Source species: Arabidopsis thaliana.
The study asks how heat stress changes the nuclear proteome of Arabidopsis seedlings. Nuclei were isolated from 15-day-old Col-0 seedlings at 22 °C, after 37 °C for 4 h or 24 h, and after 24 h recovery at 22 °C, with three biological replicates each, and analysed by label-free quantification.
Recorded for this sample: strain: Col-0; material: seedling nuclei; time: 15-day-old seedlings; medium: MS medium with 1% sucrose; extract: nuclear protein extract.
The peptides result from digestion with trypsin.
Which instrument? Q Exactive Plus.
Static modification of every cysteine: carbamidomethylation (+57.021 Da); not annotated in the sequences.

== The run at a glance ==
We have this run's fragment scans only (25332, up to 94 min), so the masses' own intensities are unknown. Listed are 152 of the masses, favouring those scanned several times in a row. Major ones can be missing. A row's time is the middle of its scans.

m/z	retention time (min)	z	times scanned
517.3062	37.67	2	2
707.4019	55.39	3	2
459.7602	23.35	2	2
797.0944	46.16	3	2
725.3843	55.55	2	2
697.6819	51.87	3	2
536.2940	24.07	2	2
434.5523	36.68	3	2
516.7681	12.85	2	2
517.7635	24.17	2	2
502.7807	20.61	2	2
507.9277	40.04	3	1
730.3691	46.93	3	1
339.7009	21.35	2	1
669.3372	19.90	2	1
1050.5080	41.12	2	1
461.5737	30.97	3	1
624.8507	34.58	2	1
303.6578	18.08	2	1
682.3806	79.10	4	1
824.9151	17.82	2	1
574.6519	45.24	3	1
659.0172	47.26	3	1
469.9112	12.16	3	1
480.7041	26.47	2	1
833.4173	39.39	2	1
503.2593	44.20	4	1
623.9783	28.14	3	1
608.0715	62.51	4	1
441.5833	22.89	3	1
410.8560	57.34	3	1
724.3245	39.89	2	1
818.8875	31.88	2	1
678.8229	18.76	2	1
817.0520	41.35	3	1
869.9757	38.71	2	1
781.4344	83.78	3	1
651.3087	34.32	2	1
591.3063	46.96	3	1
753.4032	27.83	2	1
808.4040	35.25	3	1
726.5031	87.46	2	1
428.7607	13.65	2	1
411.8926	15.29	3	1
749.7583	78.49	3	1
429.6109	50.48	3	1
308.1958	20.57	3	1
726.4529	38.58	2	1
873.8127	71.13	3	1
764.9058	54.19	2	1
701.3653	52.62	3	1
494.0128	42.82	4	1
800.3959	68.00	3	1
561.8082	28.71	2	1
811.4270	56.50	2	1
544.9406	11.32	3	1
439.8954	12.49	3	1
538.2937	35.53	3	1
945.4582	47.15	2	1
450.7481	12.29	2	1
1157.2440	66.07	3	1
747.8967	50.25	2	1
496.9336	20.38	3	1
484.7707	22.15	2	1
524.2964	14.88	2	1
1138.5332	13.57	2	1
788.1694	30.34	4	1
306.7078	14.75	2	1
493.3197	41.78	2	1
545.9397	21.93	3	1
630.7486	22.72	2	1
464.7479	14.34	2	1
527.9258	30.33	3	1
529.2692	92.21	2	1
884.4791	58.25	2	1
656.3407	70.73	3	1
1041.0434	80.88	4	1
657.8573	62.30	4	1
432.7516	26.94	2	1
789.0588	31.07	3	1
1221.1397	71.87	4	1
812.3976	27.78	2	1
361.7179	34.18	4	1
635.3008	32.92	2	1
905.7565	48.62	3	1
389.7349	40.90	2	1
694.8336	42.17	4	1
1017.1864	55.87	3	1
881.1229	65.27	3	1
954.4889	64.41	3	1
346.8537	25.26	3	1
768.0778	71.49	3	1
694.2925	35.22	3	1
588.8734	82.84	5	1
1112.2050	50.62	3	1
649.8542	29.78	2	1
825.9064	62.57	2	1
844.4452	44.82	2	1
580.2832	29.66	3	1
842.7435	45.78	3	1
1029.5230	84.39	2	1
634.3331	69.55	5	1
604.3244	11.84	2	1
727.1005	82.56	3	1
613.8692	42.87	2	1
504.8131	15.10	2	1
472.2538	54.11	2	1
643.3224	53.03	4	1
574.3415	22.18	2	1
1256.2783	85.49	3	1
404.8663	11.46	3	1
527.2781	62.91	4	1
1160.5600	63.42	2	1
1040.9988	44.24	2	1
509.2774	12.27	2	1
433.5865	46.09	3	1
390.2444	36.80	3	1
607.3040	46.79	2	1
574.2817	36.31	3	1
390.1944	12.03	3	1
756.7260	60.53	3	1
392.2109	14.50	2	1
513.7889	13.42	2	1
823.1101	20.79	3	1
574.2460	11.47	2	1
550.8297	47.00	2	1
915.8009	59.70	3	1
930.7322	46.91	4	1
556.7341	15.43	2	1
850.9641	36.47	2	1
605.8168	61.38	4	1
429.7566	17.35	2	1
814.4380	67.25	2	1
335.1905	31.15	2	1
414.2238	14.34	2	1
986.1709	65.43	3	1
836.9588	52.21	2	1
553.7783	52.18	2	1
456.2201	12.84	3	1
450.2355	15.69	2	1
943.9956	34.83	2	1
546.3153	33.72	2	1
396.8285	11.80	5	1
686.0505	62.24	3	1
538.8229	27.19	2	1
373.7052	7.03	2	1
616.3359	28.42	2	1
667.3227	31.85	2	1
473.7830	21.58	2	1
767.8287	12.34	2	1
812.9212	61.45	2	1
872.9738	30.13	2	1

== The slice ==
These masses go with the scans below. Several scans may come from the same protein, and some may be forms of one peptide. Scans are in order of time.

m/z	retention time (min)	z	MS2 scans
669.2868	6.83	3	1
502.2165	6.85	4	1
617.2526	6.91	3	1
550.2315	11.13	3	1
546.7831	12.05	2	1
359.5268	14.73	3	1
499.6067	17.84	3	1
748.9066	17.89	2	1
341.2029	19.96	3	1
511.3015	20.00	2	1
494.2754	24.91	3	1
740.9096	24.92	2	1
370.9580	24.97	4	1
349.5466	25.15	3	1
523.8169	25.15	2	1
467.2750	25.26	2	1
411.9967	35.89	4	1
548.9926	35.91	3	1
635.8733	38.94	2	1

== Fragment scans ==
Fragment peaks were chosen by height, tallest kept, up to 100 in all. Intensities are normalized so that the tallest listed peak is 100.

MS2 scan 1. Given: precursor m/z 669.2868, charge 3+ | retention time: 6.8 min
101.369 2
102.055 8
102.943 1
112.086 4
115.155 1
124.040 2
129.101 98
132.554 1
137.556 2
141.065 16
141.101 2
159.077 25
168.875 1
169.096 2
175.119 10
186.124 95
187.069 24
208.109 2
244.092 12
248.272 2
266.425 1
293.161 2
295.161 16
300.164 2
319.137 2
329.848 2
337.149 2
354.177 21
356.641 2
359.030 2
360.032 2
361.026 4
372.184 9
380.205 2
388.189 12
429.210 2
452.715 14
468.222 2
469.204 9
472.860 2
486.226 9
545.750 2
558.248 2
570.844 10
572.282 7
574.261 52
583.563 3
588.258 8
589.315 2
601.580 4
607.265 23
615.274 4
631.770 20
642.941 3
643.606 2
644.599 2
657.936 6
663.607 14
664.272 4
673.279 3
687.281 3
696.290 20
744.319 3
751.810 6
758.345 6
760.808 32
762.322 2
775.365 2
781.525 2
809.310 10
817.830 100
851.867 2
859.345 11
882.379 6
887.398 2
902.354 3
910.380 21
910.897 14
Peptide candidates:
1. GEGKNEEDGGEEGESGNRR [99%]
Annotation: 102.055 [E immonium] | 112.086 [R-17 immonium] | 159.077 [a2] | 175.119 [y1] | 186.124 [GK internal] | 187.069 [b2] | 244.092 [b3] | 295.161 [y5(2+)] | 300.164 [GKN internal] | 354.177 [b4-18] | 372.184 [b4] | 388.189 [y7(2+)] | 429.210 [EGKN internal] | 452.715 [y8(2+)] | 468.222 [b5-18] | 469.204 [b5-17] | 486.226 [b5] | 545.750 [y10(2+)] | 572.282 [y5-17] | 574.261 [y11(2+)] | 588.258 [y16(3+)] | 589.315 [y5] | 607.265 [y17(3+)] | 615.274 [b6] | 631.770 [y12(2+)] | 663.607 [precursor-17(3+)] | 687.281 [y13-18(2+)] | 696.290 [y13(2+)] | 744.319 [b7] | 751.810 [y14-18(2+)] | 758.345 [y7-17] | 760.808 [y14(2+)] | 809.310 [y15-17(2+)] | 817.830 [y15(2+)] | 859.345 [b8] | 887.398 [y8-17] | 910.380 [y17(2+)]

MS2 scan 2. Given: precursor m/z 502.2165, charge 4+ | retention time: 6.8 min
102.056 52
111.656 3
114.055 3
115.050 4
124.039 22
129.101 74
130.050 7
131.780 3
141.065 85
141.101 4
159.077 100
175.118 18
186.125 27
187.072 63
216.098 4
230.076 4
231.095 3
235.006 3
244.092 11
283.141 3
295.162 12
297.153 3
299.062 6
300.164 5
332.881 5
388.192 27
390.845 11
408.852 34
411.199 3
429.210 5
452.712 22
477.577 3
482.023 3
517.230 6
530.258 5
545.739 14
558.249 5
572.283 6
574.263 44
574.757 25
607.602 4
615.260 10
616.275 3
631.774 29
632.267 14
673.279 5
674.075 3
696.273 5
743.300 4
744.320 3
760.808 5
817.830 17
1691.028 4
The same neutral mass as scan 1, at another charge and at about the same time. Recurring here: scan 1's y5(2+), y7(2+), y8(2+), y10(2+), y11(2+), y12(2+), y14(2+) and y15(2+).
Peptide candidates:
1. GEGKNEEDGGEEGESGNRR [99%]
Annotation: 102.056 [E immonium] | 115.050 [GG internal] | 159.077 [a2] | 175.118 [y1] | 186.125 [GK internal] | 187.072 [b2] | 216.098 [a3] | 230.076 [DGG internal] | 244.092 [b3] | 295.162 [y5(2+)] | 300.164 [GKN internal] | 388.192 [y7(2+)] | 452.712 [y8(2+)] | 517.230 [y9(2+)] | 545.739 [y10(2+)] | 572.283 [y5-17] | 574.263 [y11(2+)] | 615.260 [b6] | 631.774 [y12(2+)] | 744.320 [b7] | 760.808 [y14(2+)] | 817.830 [y15(2+)]

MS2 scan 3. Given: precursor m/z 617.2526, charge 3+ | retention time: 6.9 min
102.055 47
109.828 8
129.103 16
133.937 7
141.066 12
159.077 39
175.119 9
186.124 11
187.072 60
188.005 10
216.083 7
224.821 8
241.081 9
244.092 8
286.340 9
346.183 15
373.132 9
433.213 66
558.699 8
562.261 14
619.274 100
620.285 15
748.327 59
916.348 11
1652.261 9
Relative to scan 2, this peptide measures about 156.10 Da lighter. Shared peaks include scan 2's b2, b3 and y1.
Peptide candidates:
1. GEGKNEEDGGEEGESGNR [99%]
Annotation: 102.055 [E immonium] | 159.077 [a2] | 175.119 [y1] | 186.124 [GK internal] | 187.072 [b2] | 244.092 [b3] | 346.183 [y3] | 373.132 [NEE internal] | 433.213 [y4] | 562.261 [y5] | 619.274 [y6] | 748.327 [y7] | 916.348 [b9]

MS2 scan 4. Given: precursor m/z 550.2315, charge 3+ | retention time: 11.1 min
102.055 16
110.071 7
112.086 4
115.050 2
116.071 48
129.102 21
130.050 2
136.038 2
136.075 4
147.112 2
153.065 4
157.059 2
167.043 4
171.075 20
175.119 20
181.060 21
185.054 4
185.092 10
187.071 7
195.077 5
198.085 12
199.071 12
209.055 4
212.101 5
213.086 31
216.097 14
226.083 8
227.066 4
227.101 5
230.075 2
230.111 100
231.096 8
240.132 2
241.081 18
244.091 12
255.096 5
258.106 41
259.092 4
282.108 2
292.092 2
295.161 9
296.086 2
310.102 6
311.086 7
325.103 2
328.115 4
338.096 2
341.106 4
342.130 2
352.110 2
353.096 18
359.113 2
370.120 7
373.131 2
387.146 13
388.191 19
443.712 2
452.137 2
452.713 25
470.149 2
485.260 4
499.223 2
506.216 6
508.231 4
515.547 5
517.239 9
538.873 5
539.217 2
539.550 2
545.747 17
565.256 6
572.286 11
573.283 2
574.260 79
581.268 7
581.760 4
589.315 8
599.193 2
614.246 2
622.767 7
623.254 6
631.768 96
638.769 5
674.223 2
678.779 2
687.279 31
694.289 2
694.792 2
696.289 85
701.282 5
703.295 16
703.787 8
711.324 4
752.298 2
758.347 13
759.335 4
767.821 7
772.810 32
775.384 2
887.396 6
Peptide candidates: no confident match

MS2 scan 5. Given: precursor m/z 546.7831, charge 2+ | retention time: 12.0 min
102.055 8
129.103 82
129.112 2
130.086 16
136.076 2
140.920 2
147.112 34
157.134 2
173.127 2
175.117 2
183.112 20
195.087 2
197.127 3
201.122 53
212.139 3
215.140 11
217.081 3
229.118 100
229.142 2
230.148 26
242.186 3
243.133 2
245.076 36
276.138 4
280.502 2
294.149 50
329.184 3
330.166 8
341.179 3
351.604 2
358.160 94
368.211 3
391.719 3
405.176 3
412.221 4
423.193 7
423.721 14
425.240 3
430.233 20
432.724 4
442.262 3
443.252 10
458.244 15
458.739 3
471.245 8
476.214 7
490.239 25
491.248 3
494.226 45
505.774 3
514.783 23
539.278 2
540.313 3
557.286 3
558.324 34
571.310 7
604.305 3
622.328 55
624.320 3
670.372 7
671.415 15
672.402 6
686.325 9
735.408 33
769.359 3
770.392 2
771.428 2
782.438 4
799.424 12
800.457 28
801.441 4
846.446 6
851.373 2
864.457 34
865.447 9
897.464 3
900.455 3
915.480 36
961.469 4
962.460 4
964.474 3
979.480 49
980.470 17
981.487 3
Peptide candidates:
1. IDEIKAEM[+15.9949]K [99%]
Annotation: 102.055 [E immonium] | 129.103 [y1-18] | 130.086 [y1-17] | 147.112 [y1] | 201.122 [a2] | 215.140 [EI-28 internal] | 217.081 [DE-28 internal] | 229.118 [b2] | 230.148 [y2-64] | 242.186 [IK internal] | 243.133 [EI internal] | 245.076 [DE internal] | 276.138 [y2-18] | 294.149 [y2] | 329.184 [KAE internal] | 330.166 [a3] | 358.160 [b3] | 368.211 [y6(2+)] | 405.176 [y3-18] | 423.193 [y3] | 423.721 [y7-18(2+)] | 430.233 [y4-64] | 432.724 [y7(2+)] | 443.252 [a4] | 458.244 [y8-64(2+)] | 471.245 [b4] | 476.214 [y4-18] | 490.239 [y8(2+)] | 494.226 [y4] | 514.783 [precursor-64(2+)] | 558.324 [y5-64] | 604.305 [y5-18] | 622.328 [y5] | 670.372 [b6] | 735.408 [y6] | 771.428 [a7] | 799.424 [b7] | 800.457 [y7-64] | 846.446 [y7-18] | 864.457 [y7] | 915.480 [y8-64] | 961.469 [y8-18] | 962.460 [y8-17] | 979.480 [y8]

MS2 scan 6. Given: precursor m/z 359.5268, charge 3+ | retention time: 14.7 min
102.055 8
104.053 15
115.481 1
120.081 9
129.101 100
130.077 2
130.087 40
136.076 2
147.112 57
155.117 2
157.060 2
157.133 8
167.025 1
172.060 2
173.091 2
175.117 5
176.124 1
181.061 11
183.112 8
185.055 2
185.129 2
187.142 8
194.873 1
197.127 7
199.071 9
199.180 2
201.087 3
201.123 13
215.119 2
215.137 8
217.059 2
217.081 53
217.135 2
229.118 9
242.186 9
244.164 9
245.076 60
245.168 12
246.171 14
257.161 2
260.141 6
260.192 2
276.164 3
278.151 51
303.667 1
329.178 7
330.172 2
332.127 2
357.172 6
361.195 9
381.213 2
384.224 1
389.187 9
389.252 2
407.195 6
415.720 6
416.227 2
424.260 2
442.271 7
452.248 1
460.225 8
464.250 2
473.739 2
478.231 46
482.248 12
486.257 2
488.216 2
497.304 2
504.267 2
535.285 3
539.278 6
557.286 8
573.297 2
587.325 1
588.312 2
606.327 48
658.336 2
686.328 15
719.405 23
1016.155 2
Against scan 5, this peptide measures about 15.99 Da lighter. Shared peaks include that scan's b2 and y1. Moved by the same mass: scan 5's y2 to 278.151, y3 to 407.195, y4 to 478.231, y5 to 606.327, y6 to 719.405.
Peptide candidates:
1. IDEIKAEMK [99%]
Annotation: 102.055 [E immonium] | 104.053 [M immonium] | 129.101 [y1-18] | 130.087 [y1-17] | 147.112 [y1] | 173.091 [AE-28 internal] | 201.087 [AE internal] | 201.123 [a2] | 217.081 [DE-28 internal] | 229.118 [b2] | 242.186 [IK internal] | 245.076 [DE internal] | 260.141 [y2-18] | 278.151 [y2] | 303.667 [y5(2+)] | 329.178 [KAE internal] | 332.127 [AEM internal] | 389.187 [y3-18] | 407.195 [y3] | 415.720 [y7-18(2+)] | 460.225 [y4-18] | 478.231 [y4] | 482.248 [y8(2+)] | 486.257 [DEIK internal] | 588.312 [y5-18] | 606.327 [y5] | 719.405 [y6]

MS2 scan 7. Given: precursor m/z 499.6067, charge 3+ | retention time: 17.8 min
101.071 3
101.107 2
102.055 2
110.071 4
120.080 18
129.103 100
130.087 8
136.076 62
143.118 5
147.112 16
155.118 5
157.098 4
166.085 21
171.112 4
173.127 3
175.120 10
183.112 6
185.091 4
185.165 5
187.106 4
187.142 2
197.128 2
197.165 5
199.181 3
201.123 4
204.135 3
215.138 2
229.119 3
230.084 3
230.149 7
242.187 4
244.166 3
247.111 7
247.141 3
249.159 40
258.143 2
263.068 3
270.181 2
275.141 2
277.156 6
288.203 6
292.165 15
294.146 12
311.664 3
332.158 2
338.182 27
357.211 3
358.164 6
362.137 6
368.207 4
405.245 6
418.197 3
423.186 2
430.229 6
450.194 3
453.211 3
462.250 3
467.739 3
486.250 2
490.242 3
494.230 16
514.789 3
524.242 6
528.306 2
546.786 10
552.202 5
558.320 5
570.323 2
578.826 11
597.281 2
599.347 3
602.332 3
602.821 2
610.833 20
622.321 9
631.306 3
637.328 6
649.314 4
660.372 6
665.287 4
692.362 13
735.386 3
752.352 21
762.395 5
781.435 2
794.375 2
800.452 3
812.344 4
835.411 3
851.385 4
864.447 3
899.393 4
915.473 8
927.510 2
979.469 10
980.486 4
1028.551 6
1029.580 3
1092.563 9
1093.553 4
Relative to scan 5, the neutral mass is about 404.25 Da heavier. The peaks in common include scan 5's y2, y3, y4, y5, y6(2+), y7, y8 and y8(2+). Moved by the same mass: that scan's b3 to 762.395 (b6 here).
Peptide candidates:
1. IYKIDEIKAEM[+15.9949]K [99%]
Annotation: 101.107 [K immonium] | 102.055 [E immonium] | 129.103 [y1-18] | 130.087 [y1-17] | 136.076 [Y immonium] | 147.112 [y1] | 230.149 [y2-64] | 249.159 [a2] | 277.156 [b2] | 294.146 [y2] | 311.664 [y5(2+)] | 357.211 [KID internal] | 368.207 [y6(2+)] | 405.245 [b3] | 423.186 [y3] | 430.229 [y4-64] | 486.250 [KIDE internal] | 490.242 [y8(2+)] | 494.230 [y4] | 546.786 [y9(2+)] | 558.320 [y5-64] | 578.826 [y10-64(2+)] | 602.332 [b10(2+)] | 610.833 [y10(2+)] | 622.321 [y5] | 692.362 [y11(2+)] | 762.395 [b6] | 800.452 [y7-64] | 864.447 [y7] | 915.473 [y8-64] | 979.469 [y8] | 1092.563 [y9]
Probably mixed in: VM[+15.9949]DLADYR/2 at m/z 499.74, with 175.120 [y1] | 247.111 [b2] | 338.182 [y2] | 362.137 [b3] | 453.211 [y3] | 524.242 [y4] | 637.328 [y5] | 752.352 [y6] | 899.393 [y7]

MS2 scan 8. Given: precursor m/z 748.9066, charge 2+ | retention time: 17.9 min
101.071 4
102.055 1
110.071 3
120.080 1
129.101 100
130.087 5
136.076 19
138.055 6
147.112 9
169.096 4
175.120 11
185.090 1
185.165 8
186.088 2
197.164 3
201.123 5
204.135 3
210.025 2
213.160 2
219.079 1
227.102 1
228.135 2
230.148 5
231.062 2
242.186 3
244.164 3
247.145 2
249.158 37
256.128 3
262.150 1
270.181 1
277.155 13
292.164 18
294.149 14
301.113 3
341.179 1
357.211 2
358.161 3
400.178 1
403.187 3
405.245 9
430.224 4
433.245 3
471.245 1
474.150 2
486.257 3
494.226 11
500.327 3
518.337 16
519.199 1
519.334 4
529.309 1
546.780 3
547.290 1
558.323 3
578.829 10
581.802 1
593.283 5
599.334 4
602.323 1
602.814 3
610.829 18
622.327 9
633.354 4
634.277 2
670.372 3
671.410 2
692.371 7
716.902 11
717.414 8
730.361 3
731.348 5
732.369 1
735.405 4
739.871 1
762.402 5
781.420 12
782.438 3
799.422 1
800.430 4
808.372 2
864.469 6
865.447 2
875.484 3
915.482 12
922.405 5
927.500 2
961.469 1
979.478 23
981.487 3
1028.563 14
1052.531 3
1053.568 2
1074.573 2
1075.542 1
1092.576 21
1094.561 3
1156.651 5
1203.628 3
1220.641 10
The same neutral mass as scan 7, at another charge and at about the same time. Shared peaks include that scan's y2, y4, y5, y8, y9, y9(2+), y10(2+) and y11(2+).
Peptide candidates:
1. IYKIDEIKAEM[+15.9949]K [99%]
Annotation: 102.055 [E immonium] | 129.101 [y1-18] | 130.087 [y1-17] | 136.076 [Y immonium] | 147.112 [y1] | 230.148 [y2-64] | 242.186 [KI internal] | 249.158 [a2] | 277.155 [b2] | 292.164 [YK internal] | 294.149 [y2] | 357.211 [KID internal] | 358.161 [IDE internal] | 405.245 [b3] | 471.245 [IDEI internal] | 486.257 [KIDE internal] | 494.226 [y4] | 500.327 [b4-18] | 518.337 [b4] | 529.309 [b9-17(2+)] | 546.780 [y9(2+)] | 558.323 [y5-64] | 578.829 [y10-64(2+)] | 602.323 [b10(2+)] | 610.829 [y10(2+)] | 622.327 [y5] | 633.354 [b5] | 671.410 [y6-64] | 692.371 [y11(2+)] | 716.902 [precursor-64(2+)] | 735.405 [y6] | 762.402 [b6] | 875.484 [b7] | 961.469 [y8-18] | 979.478 [y8] | 1028.563 [y9-64] | 1075.542 [y9-17] | 1092.576 [y9] | 1156.651 [y10-64] | 1203.628 [y10-17] | 1220.641 [y10]

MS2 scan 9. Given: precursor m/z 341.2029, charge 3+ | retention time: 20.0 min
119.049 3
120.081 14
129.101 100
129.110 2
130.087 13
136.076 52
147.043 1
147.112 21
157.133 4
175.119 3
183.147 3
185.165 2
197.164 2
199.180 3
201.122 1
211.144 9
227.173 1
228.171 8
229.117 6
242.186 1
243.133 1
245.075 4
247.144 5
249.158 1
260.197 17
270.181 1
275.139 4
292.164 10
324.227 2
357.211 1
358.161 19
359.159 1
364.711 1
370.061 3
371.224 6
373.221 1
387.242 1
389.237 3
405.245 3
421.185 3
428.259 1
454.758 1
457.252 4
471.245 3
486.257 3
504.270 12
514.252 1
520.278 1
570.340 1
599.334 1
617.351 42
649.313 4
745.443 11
Compared with scan 7, this peptide measures about 475.21 Da lighter. The peaks in common include that scan's b3 and y1. Moved by the same mass, divided by the ion's charge: that scan's y7 to 389.237 (y3 here), y8 to 504.270 (y4 here), y9 to 617.351 (y5 here), y10(2+) to 373.221 (y6(2+) here), y11(2+) to 454.758 (y7(2+) here).
Peptide candidates:
1. IYKIDEIK [99%]
Annotation: 129.101 [y1-18] | 130.087 [y1-17] | 136.076 [Y immonium] | 147.112 [y1] | 201.122 [ID-28 internal] | 229.117 [ID internal] | 242.186 [y2-18] | 243.133 [EI internal] | 245.075 [DE internal] | 249.158 [a2] | 260.197 [y2] | 292.164 [YK internal] | 357.211 [KID internal] | 358.161 [IDE internal] | 364.711 [y6-17(2+)] | 371.224 [y3-18] | 373.221 [y6(2+)] | 387.242 [b3-18] | 389.237 [y3] | 405.245 [b3] | 454.758 [y7(2+)] | 471.245 [IDEI internal] | 486.257 [y4-18] | 504.270 [y4] | 520.278 [YKID internal] | 599.334 [y5-18] | 617.351 [y5] | 745.443 [y6]

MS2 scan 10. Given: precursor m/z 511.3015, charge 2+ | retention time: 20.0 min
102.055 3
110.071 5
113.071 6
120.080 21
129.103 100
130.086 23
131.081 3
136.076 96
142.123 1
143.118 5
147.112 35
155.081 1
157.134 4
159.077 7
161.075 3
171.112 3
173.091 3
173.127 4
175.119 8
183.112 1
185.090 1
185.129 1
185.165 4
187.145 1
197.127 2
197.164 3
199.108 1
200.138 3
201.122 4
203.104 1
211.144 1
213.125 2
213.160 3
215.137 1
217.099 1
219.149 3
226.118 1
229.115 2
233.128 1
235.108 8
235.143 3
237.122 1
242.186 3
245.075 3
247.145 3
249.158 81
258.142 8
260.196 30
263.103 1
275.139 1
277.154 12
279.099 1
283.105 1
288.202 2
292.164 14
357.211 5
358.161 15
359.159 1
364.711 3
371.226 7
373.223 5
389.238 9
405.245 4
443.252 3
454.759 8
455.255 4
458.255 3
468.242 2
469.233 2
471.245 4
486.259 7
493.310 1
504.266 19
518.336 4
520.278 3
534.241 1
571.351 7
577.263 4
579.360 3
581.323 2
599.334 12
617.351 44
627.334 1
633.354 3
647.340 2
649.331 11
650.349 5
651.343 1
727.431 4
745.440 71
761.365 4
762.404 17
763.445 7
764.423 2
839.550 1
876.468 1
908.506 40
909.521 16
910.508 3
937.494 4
Same neutral mass as scan 9, at another charge and at about the same time. Shared peaks include that scan's y1, y2, y3, y4, y5, y6, y6(2+) and y7(2+).
Peptide candidates:
1. IYKIDEIK [99%]
Annotation: 102.055 [E immonium] | 129.103 [y1-18] | 130.086 [y1-17] | 136.076 [Y immonium] | 147.112 [y1] | 242.186 [y2-18] | 245.075 [DE internal] | 249.158 [a2] | 260.196 [y2] | 277.154 [b2] | 292.164 [YK internal] | 357.211 [KID internal] | 358.161 [IDE internal] | 364.711 [y6-17(2+)] | 371.226 [y3-18] | 373.223 [y6(2+)] | 389.238 [y3] | 405.245 [b3] | 454.759 [y7(2+)] | 471.245 [IDEI internal] | 486.259 [y4-18] | 504.266 [y4] | 518.336 [b4] | 520.278 [YKID internal] | 599.334 [y5-18] | 617.351 [y5] | 633.354 [b5] | 727.431 [y6-18] | 745.440 [y6] | 762.404 [b6] | 908.506 [y7]

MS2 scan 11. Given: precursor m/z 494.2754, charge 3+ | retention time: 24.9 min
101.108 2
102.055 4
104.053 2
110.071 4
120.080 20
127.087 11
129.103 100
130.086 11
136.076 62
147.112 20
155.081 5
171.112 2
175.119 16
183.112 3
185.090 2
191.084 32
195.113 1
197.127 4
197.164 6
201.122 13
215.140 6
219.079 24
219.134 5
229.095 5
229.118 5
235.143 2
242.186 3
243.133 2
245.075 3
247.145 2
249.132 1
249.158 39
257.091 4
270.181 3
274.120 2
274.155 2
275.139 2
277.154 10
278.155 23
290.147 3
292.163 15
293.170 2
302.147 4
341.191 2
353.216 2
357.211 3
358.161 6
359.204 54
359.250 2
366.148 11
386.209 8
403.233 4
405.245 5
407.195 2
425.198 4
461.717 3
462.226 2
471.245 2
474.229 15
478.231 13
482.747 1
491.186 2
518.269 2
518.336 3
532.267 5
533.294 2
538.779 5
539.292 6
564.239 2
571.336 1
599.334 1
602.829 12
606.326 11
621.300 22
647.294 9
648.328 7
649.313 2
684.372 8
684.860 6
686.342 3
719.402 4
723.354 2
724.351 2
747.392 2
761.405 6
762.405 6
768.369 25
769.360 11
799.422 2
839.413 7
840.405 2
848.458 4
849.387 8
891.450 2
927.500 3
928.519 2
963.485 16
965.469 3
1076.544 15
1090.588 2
Compared with scan 7, this peptide measures about 15.99 Da lighter. Shared peaks include scan 7's b2, b3, b6 and y1. Shifted by that mass: scan 7's y2 to 278.155, y3 to 407.195, y4 to 478.231, y5 to 606.326, y7 to 848.458.
Peptide candidates:
1. IYKIDEIKAEMK [99%]
Annotation: 101.108 [K immonium] | 102.055 [E immonium] | 104.053 [M immonium] | 129.103 [y1-18] | 130.086 [y1-17] | 136.076 [Y immonium] | 147.112 [y1] | 249.158 [a2] | 277.154 [b2] | 278.155 [y2] | 357.211 [KID internal] | 358.161 [IDE internal] | 405.245 [b3] | 407.195 [y3] | 471.245 [IDEI internal] | 478.231 [y4] | 518.336 [b4] | 538.779 [y9(2+)] | 602.829 [y10(2+)] | 606.326 [y5] | 684.372 [y11(2+)] | 719.402 [y6] | 762.405 [b6] | 848.458 [y7] | 963.485 [y8] | 1076.544 [y9]
Probably mixed in: M[+15.9949]AFFDPSR/2 at m/z 493.72, with 175.119 [y1] | 219.079 [b2] | 359.204 [y3] | 366.148 [b3] | 474.229 [y4] | 621.300 [y5] | 768.369 [y6]

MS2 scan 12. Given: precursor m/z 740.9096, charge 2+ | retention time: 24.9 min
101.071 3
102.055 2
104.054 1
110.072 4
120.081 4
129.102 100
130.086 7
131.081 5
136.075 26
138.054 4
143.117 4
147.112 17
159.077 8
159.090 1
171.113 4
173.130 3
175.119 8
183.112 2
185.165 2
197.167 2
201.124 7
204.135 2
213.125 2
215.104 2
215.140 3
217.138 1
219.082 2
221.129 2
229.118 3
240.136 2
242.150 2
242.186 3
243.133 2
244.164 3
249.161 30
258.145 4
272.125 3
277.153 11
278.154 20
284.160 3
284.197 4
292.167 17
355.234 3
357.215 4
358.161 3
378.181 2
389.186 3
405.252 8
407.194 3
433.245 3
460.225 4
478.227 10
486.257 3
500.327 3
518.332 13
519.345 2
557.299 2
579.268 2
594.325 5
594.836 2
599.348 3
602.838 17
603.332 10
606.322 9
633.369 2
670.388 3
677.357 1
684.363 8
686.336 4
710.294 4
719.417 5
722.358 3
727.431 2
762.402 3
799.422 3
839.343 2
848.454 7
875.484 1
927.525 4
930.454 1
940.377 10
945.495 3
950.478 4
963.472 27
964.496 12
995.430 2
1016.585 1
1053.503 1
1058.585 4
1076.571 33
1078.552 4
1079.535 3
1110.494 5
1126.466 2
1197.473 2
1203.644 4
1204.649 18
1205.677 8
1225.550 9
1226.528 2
Same neutral mass as scan 11, in a different charge state and at about the same time. The peaks in common include scan 11's y3, y4, y5, y6, y7, y8, y10(2+) and y11(2+).
Peptide candidates:
1. IYKIDEIKAEMK [99%]
Annotation: 102.055 [E immonium] | 104.054 [M immonium] | 129.102 [y1-18] | 130.086 [y1-17] | 136.075 [Y immonium] | 147.112 [y1] | 201.124 [ID-28 internal] | 215.140 [EI-28 internal] | 229.118 [ID internal] | 242.186 [KI internal] | 243.133 [EI internal] | 249.161 [a2] | 277.153 [b2] | 278.154 [y2] | 292.167 [YK internal] | 358.161 [IDE internal] | 389.186 [y3-18] | 405.252 [b3] | 407.194 [y3] | 460.225 [y4-18] | 478.227 [y4] | 486.257 [KIDE internal] | 500.327 [b4-18] | 518.332 [b4] | 594.325 [y10-17(2+)] | 602.838 [y10(2+)] | 606.322 [y5] | 633.369 [b5] | 684.363 [y11(2+)] | 719.417 [y6] | 762.402 [b6] | 848.454 [y7] | 875.484 [b7] | 963.472 [y8] | 1076.571 [y9] | 1203.644 [b10] | 1204.649 [y10]

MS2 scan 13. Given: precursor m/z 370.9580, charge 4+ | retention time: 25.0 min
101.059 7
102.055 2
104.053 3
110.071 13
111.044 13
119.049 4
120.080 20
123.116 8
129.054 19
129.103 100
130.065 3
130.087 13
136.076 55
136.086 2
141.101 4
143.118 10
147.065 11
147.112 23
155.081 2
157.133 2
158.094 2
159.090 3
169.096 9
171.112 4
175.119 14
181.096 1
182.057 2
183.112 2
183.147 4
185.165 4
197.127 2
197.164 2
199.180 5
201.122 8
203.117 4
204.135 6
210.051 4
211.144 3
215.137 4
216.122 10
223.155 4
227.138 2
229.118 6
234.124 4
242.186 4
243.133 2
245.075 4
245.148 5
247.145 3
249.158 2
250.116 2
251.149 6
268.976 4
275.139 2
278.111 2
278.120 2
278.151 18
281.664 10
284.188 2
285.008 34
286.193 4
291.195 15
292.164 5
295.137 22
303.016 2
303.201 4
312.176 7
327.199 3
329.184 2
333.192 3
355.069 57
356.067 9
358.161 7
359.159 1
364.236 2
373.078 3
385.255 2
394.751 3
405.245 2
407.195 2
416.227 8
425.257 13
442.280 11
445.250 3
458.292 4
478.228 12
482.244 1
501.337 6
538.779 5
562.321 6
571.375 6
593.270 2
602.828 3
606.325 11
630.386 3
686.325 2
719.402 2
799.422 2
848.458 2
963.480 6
The same neutral mass as scan 11, at another charge and at about the same time. Shared peaks include that scan's y3, y4, y5, y6, y7, y8, y9(2+) and y10(2+).
Peptide candidates:
1. IYKIDEIKAEMK [99%]
Annotation: 102.055 [E immonium] | 104.053 [M immonium] | 129.103 [y1-18] | 130.087 [y1-17] | 136.076 [Y immonium] | 147.112 [y1] | 249.158 [a2] | 278.151 [y2] | 358.161 [IDE internal] | 405.245 [b3] | 407.195 [y3] | 478.228 [y4] | 482.244 [y8(2+)] | 538.779 [y9(2+)] | 602.828 [y10(2+)] | 606.325 [y5] | 719.402 [y6] | 848.458 [y7] | 963.480 [y8]

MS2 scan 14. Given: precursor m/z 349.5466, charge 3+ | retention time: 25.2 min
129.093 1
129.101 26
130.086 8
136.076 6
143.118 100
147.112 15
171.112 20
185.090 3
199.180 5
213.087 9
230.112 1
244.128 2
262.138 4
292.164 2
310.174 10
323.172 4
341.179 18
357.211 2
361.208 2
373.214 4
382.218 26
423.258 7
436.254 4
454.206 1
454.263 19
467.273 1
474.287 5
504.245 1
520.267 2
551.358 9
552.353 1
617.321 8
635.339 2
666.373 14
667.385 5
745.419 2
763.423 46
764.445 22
Peptide candidates:
1. IGLPDKIYK [99%]
Annotation: 129.101 [y1-18] | 130.086 [y1-17] | 136.076 [Y immonium] | 143.118 [a2] | 147.112 [y1] | 171.112 [b2] | 185.090 [PD-28 internal] | 213.087 [PD internal] | 244.128 [DK internal] | 292.164 [y2-18] | 310.174 [y2] | 341.179 [PDK internal] | 357.211 [DKI internal] | 373.214 [y6-18(2+)] | 382.218 [y6(2+)] | 423.258 [y3] | 454.263 [LPDK internal] | 467.273 [y8(2+)] | 551.358 [y4] | 666.373 [y5] | 745.419 [y6-18] | 763.423 [y6]

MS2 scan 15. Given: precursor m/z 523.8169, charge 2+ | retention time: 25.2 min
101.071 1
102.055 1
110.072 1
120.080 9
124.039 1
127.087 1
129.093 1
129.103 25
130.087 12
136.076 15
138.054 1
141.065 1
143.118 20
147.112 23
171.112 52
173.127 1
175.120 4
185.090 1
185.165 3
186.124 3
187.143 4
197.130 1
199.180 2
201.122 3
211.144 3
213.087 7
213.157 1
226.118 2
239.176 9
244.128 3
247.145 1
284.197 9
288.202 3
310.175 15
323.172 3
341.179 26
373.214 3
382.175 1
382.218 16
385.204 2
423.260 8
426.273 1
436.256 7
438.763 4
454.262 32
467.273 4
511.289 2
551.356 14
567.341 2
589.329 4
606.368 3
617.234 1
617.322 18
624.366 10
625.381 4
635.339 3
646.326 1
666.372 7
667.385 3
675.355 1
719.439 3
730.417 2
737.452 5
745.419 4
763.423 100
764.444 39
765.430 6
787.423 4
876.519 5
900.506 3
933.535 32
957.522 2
Same neutral mass as scan 14, in a different charge state and at about the same time. The peaks in common include scan 14's y1, y2, y3, y4, y5, y6, y6(2+) and y8(2+).
Peptide candidates:
1. IGLPDKIYK [99%]
Annotation: 129.103 [y1-18] | 130.087 [y1-17] | 136.076 [Y immonium] | 143.118 [a2] | 147.112 [y1] | 171.112 [b2] | 185.090 [PD-28 internal] | 211.144 [LP internal] | 213.087 [PD internal] | 244.128 [DK internal] | 284.197 [b3] | 310.175 [y2] | 341.179 [PDK internal] | 373.214 [y6-18(2+)] | 382.218 [y6(2+)] | 423.260 [y3] | 438.763 [y7(2+)] | 454.262 [LPDK internal] | 467.273 [y8(2+)] | 551.356 [y4] | 606.368 [b6-18] | 617.322 [PDKIY internal] | 624.366 [b6] | 666.372 [y5] | 719.439 [b7-18] | 737.452 [b7] | 745.419 [y6-18] | 763.423 [y6] | 876.519 [y7] | 900.506 [b8] | 933.535 [y8]

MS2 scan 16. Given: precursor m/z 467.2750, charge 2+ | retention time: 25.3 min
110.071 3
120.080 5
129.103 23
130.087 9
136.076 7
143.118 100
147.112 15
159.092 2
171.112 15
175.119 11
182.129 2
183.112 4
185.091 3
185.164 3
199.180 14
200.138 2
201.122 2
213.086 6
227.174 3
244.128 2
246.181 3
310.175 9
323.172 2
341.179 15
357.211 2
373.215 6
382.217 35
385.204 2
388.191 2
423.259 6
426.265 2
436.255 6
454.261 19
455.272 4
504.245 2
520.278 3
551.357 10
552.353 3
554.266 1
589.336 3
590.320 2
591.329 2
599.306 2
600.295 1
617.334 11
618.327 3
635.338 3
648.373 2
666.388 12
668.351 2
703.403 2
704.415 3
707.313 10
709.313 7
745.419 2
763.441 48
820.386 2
Against scan 14, this peptide measures about 113.08 Da lighter. Recurring here: scan 14's y1, y2, y3, y4, y5, y6 and y6(2+).
Peptide candidates:
1. GLPDKIYK [99%]
Annotation: 129.103 [y1-18] | 130.087 [y1-17] | 136.076 [Y immonium] | 143.118 [a2] | 147.112 [y1] | 171.112 [b2] | 185.091 [PD-28 internal] | 213.086 [PD internal] | 244.128 [DK internal] | 310.175 [y2] | 341.179 [PDK internal] | 357.211 [DKI internal] | 373.215 [y6-18(2+)] | 382.217 [y6(2+)] | 423.259 [y3] | 520.278 [DKIY internal] | 551.357 [y4] | 648.373 [y5-18] | 666.388 [y5] | 745.419 [y6-18] | 763.441 [y6]

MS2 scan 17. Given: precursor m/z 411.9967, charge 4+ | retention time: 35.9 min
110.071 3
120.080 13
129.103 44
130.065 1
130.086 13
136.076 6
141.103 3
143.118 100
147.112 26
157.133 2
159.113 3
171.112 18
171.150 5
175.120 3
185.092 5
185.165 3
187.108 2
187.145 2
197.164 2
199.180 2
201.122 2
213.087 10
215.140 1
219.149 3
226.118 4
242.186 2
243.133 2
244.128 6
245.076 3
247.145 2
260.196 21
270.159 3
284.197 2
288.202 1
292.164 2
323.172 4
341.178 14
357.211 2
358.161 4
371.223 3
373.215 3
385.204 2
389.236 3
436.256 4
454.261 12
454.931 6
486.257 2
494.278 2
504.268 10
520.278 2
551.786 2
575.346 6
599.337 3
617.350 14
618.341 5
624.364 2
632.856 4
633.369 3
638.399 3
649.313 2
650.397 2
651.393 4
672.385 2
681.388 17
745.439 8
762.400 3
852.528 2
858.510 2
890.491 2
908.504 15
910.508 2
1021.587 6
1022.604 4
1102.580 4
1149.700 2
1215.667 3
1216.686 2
Against scan 15, the neutral mass is about 598.34 Da heavier. Shared peaks include scan 15's b2, b3, b6 and y1. Moved by the same mass, divided by the ion's charge: scan 15's y2 to 908.504 (y7 here), y3 to 1021.587 (y8 here), y4 to 1149.700 (y9 here), y6(2+) to 681.388 (y11(2+) here).
Peptide candidates:
1. IGLPDKIYKIDEIK [99%]
Annotation: 129.103 [y1-18] | 130.086 [y1-17] | 136.076 [Y immonium] | 143.118 [a2] | 147.112 [y1] | 171.112 [b2] | 185.092 [PD-28 internal] | 213.087 [PD internal] | 215.140 [EI-28 internal] | 242.186 [y2-18] | 243.133 [EI internal] | 244.128 [y4-17(2+)] | 245.076 [DE internal] | 260.196 [y2] | 284.197 [b3] | 292.164 [YK internal] | 341.178 [PDK internal] | 357.211 [DKI internal] | 358.161 [IDE internal] | 371.223 [y3-18] | 389.236 [y3] | 454.261 [LPDK internal] | 486.257 [y4-18] | 504.268 [y4] | 520.278 [DKIY internal] | 575.346 [y9(2+)] | 599.337 [y5-18] | 617.350 [y5] | 624.364 [b6] | 632.856 [y10(2+)] | 672.385 [y11-18(2+)] | 681.388 [y11(2+)] | 745.439 [y6] | 890.491 [y7-18] | 908.504 [y7] | 1021.587 [y8] | 1149.700 [y9]

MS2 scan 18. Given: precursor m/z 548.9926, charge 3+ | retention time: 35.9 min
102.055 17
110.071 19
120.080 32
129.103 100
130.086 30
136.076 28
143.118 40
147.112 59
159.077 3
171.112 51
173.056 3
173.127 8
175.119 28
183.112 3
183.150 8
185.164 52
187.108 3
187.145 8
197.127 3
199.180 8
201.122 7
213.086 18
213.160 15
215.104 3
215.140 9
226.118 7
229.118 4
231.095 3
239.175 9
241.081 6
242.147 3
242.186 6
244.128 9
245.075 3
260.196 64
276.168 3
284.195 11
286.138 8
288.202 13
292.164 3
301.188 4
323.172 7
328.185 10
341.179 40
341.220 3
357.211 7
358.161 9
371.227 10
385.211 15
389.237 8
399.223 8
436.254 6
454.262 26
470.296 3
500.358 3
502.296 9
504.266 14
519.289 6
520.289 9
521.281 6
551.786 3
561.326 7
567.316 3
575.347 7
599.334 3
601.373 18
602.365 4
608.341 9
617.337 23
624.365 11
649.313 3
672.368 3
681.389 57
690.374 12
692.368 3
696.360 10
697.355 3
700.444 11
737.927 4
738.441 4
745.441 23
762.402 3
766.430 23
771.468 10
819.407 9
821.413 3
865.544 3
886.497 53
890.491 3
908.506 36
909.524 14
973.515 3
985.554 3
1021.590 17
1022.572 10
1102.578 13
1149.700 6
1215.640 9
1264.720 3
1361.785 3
Same neutral mass as scan 17, in a different charge state and at about the same time. Shared peaks include that scan's y3, y4, y6, y7, y8, y9, y9(2+) and y11(2+).
Peptide candidates:
1. IGLPDKIYKIDEIK [99%]
Annotation: 102.055 [E immonium] | 129.103 [y1-18] | 130.086 [y1-17] | 136.076 [Y immonium] | 143.118 [a2] | 147.112 [y1] | 171.112 [b2] | 242.186 [y2-18] | 244.128 [y4-17(2+)] | 260.196 [y2] | 284.195 [b3] | 341.179 [PDK internal] | 357.211 [DKI internal] | 358.161 [IDE internal] | 371.227 [y3-18] | 389.237 [y3] | 454.262 [LPDK internal] | 502.296 [y8-18(2+)] | 504.266 [y4] | 575.347 [y9(2+)] | 599.334 [y5-18] | 624.365 [b6] | 681.389 [y11(2+)] | 737.927 [y12(2+)] | 745.441 [y6] | 766.430 [y13(2+)] | 890.491 [y7-18] | 908.506 [y7] | 1021.590 [y8] | 1149.700 [y9] | 1264.720 [y10] | 1361.785 [y11]
Probably mixed in: IVDAVVVLDR/2 at m/z 549.83, with 175.119 [y1] | 213.160 [b2] | 328.185 [b3] | 399.223 [b4] | 771.468 [y7] | 886.497 [y8]

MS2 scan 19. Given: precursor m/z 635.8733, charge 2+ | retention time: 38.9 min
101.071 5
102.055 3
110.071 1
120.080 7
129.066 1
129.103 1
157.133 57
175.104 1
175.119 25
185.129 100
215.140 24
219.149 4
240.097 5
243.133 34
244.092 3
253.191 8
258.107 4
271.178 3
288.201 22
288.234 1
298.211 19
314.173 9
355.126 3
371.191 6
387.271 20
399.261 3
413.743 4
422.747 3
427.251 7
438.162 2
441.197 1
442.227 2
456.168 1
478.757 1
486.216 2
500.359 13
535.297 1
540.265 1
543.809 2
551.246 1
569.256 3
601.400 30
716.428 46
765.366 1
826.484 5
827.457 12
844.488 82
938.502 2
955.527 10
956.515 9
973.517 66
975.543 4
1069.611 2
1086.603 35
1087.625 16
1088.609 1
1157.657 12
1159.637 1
Peptide candidates:
1. LALEQDTLVIR [99%]
Annotation: 101.071 [Q immonium] | 102.055 [E immonium] | 157.133 [a2] | 175.119 [y1] | 185.129 [b2] | 215.140 [TL internal] | 240.097 [EQ-18 internal] | 243.133 [LE internal] | 244.092 [QD internal] | 258.107 [EQ internal] | 271.178 [y2-17] | 288.201 [y2] | 298.211 [b3] | 314.173 [ALE internal] | 371.191 [LEQ internal] | 387.271 [y3] | 399.261 [a4] | 413.743 [y7-18(2+)] | 422.747 [y7(2+)] | 427.251 [b4] | 442.227 [ALEQ internal] | 478.757 [y8-17(2+)] | 486.216 [LEQD internal] | 500.359 [y4] | 535.297 [y9-17(2+)] | 543.809 [y9(2+)] | 601.400 [y5] | 716.428 [y6] | 826.484 [y7-18] | 827.457 [y7-17] | 844.488 [y7] | 955.527 [y8-18] | 956.515 [y8-17] | 973.517 [y8] | 1086.603 [y9] | 1157.657 [y10]

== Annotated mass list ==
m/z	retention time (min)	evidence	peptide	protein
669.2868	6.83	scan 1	GEGKNEEDGGEEGESGNRR	HSP23.6
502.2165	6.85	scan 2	GEGKNEEDGGEEGESGNRR	HSP23.6
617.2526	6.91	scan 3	GEGKNEEDGGEEGESGNR	HSP23.6
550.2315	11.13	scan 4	not assigned	-
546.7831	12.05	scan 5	IDEIKAEM[+15.9949]K	HSP23.6
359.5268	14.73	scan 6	IDEIKAEMK	HSP23.6
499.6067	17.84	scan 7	IYKIDEIKAEM[+15.9949]K	HSP23.6
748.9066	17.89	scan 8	IYKIDEIKAEM[+15.9949]K	HSP23.6
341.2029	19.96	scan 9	IYKIDEIK	HSP23.6
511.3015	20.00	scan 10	IYKIDEIK	HSP23.6
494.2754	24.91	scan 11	IYKIDEIKAEMK	HSP23.6
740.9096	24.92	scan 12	IYKIDEIKAEMK	HSP23.6
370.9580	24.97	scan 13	IYKIDEIKAEMK	HSP23.6
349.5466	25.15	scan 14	IGLPDKIYK	HSP23.6
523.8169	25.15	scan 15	IGLPDKIYK	HSP23.6
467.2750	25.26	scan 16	GLPDKIYK	HSP23.6
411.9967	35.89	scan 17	IGLPDKIYKIDEIK	HSP23.6
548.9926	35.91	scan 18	IGLPDKIYKIDEIK	HSP23.6
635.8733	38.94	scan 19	LALEQDTLVIR	HSP23.6

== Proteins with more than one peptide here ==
- Scans 1, 2, 3, 5, 6, 7, 8, 9, 10, 11, 12, 13, 14, 15, 16, 17, 18 and 19: 9 peptides of 23.6 kDa heat shock protein, mitochondrial (HSP23.6, Q96331). These scans cover residues 134-163 and 168-185 of its 210 residues.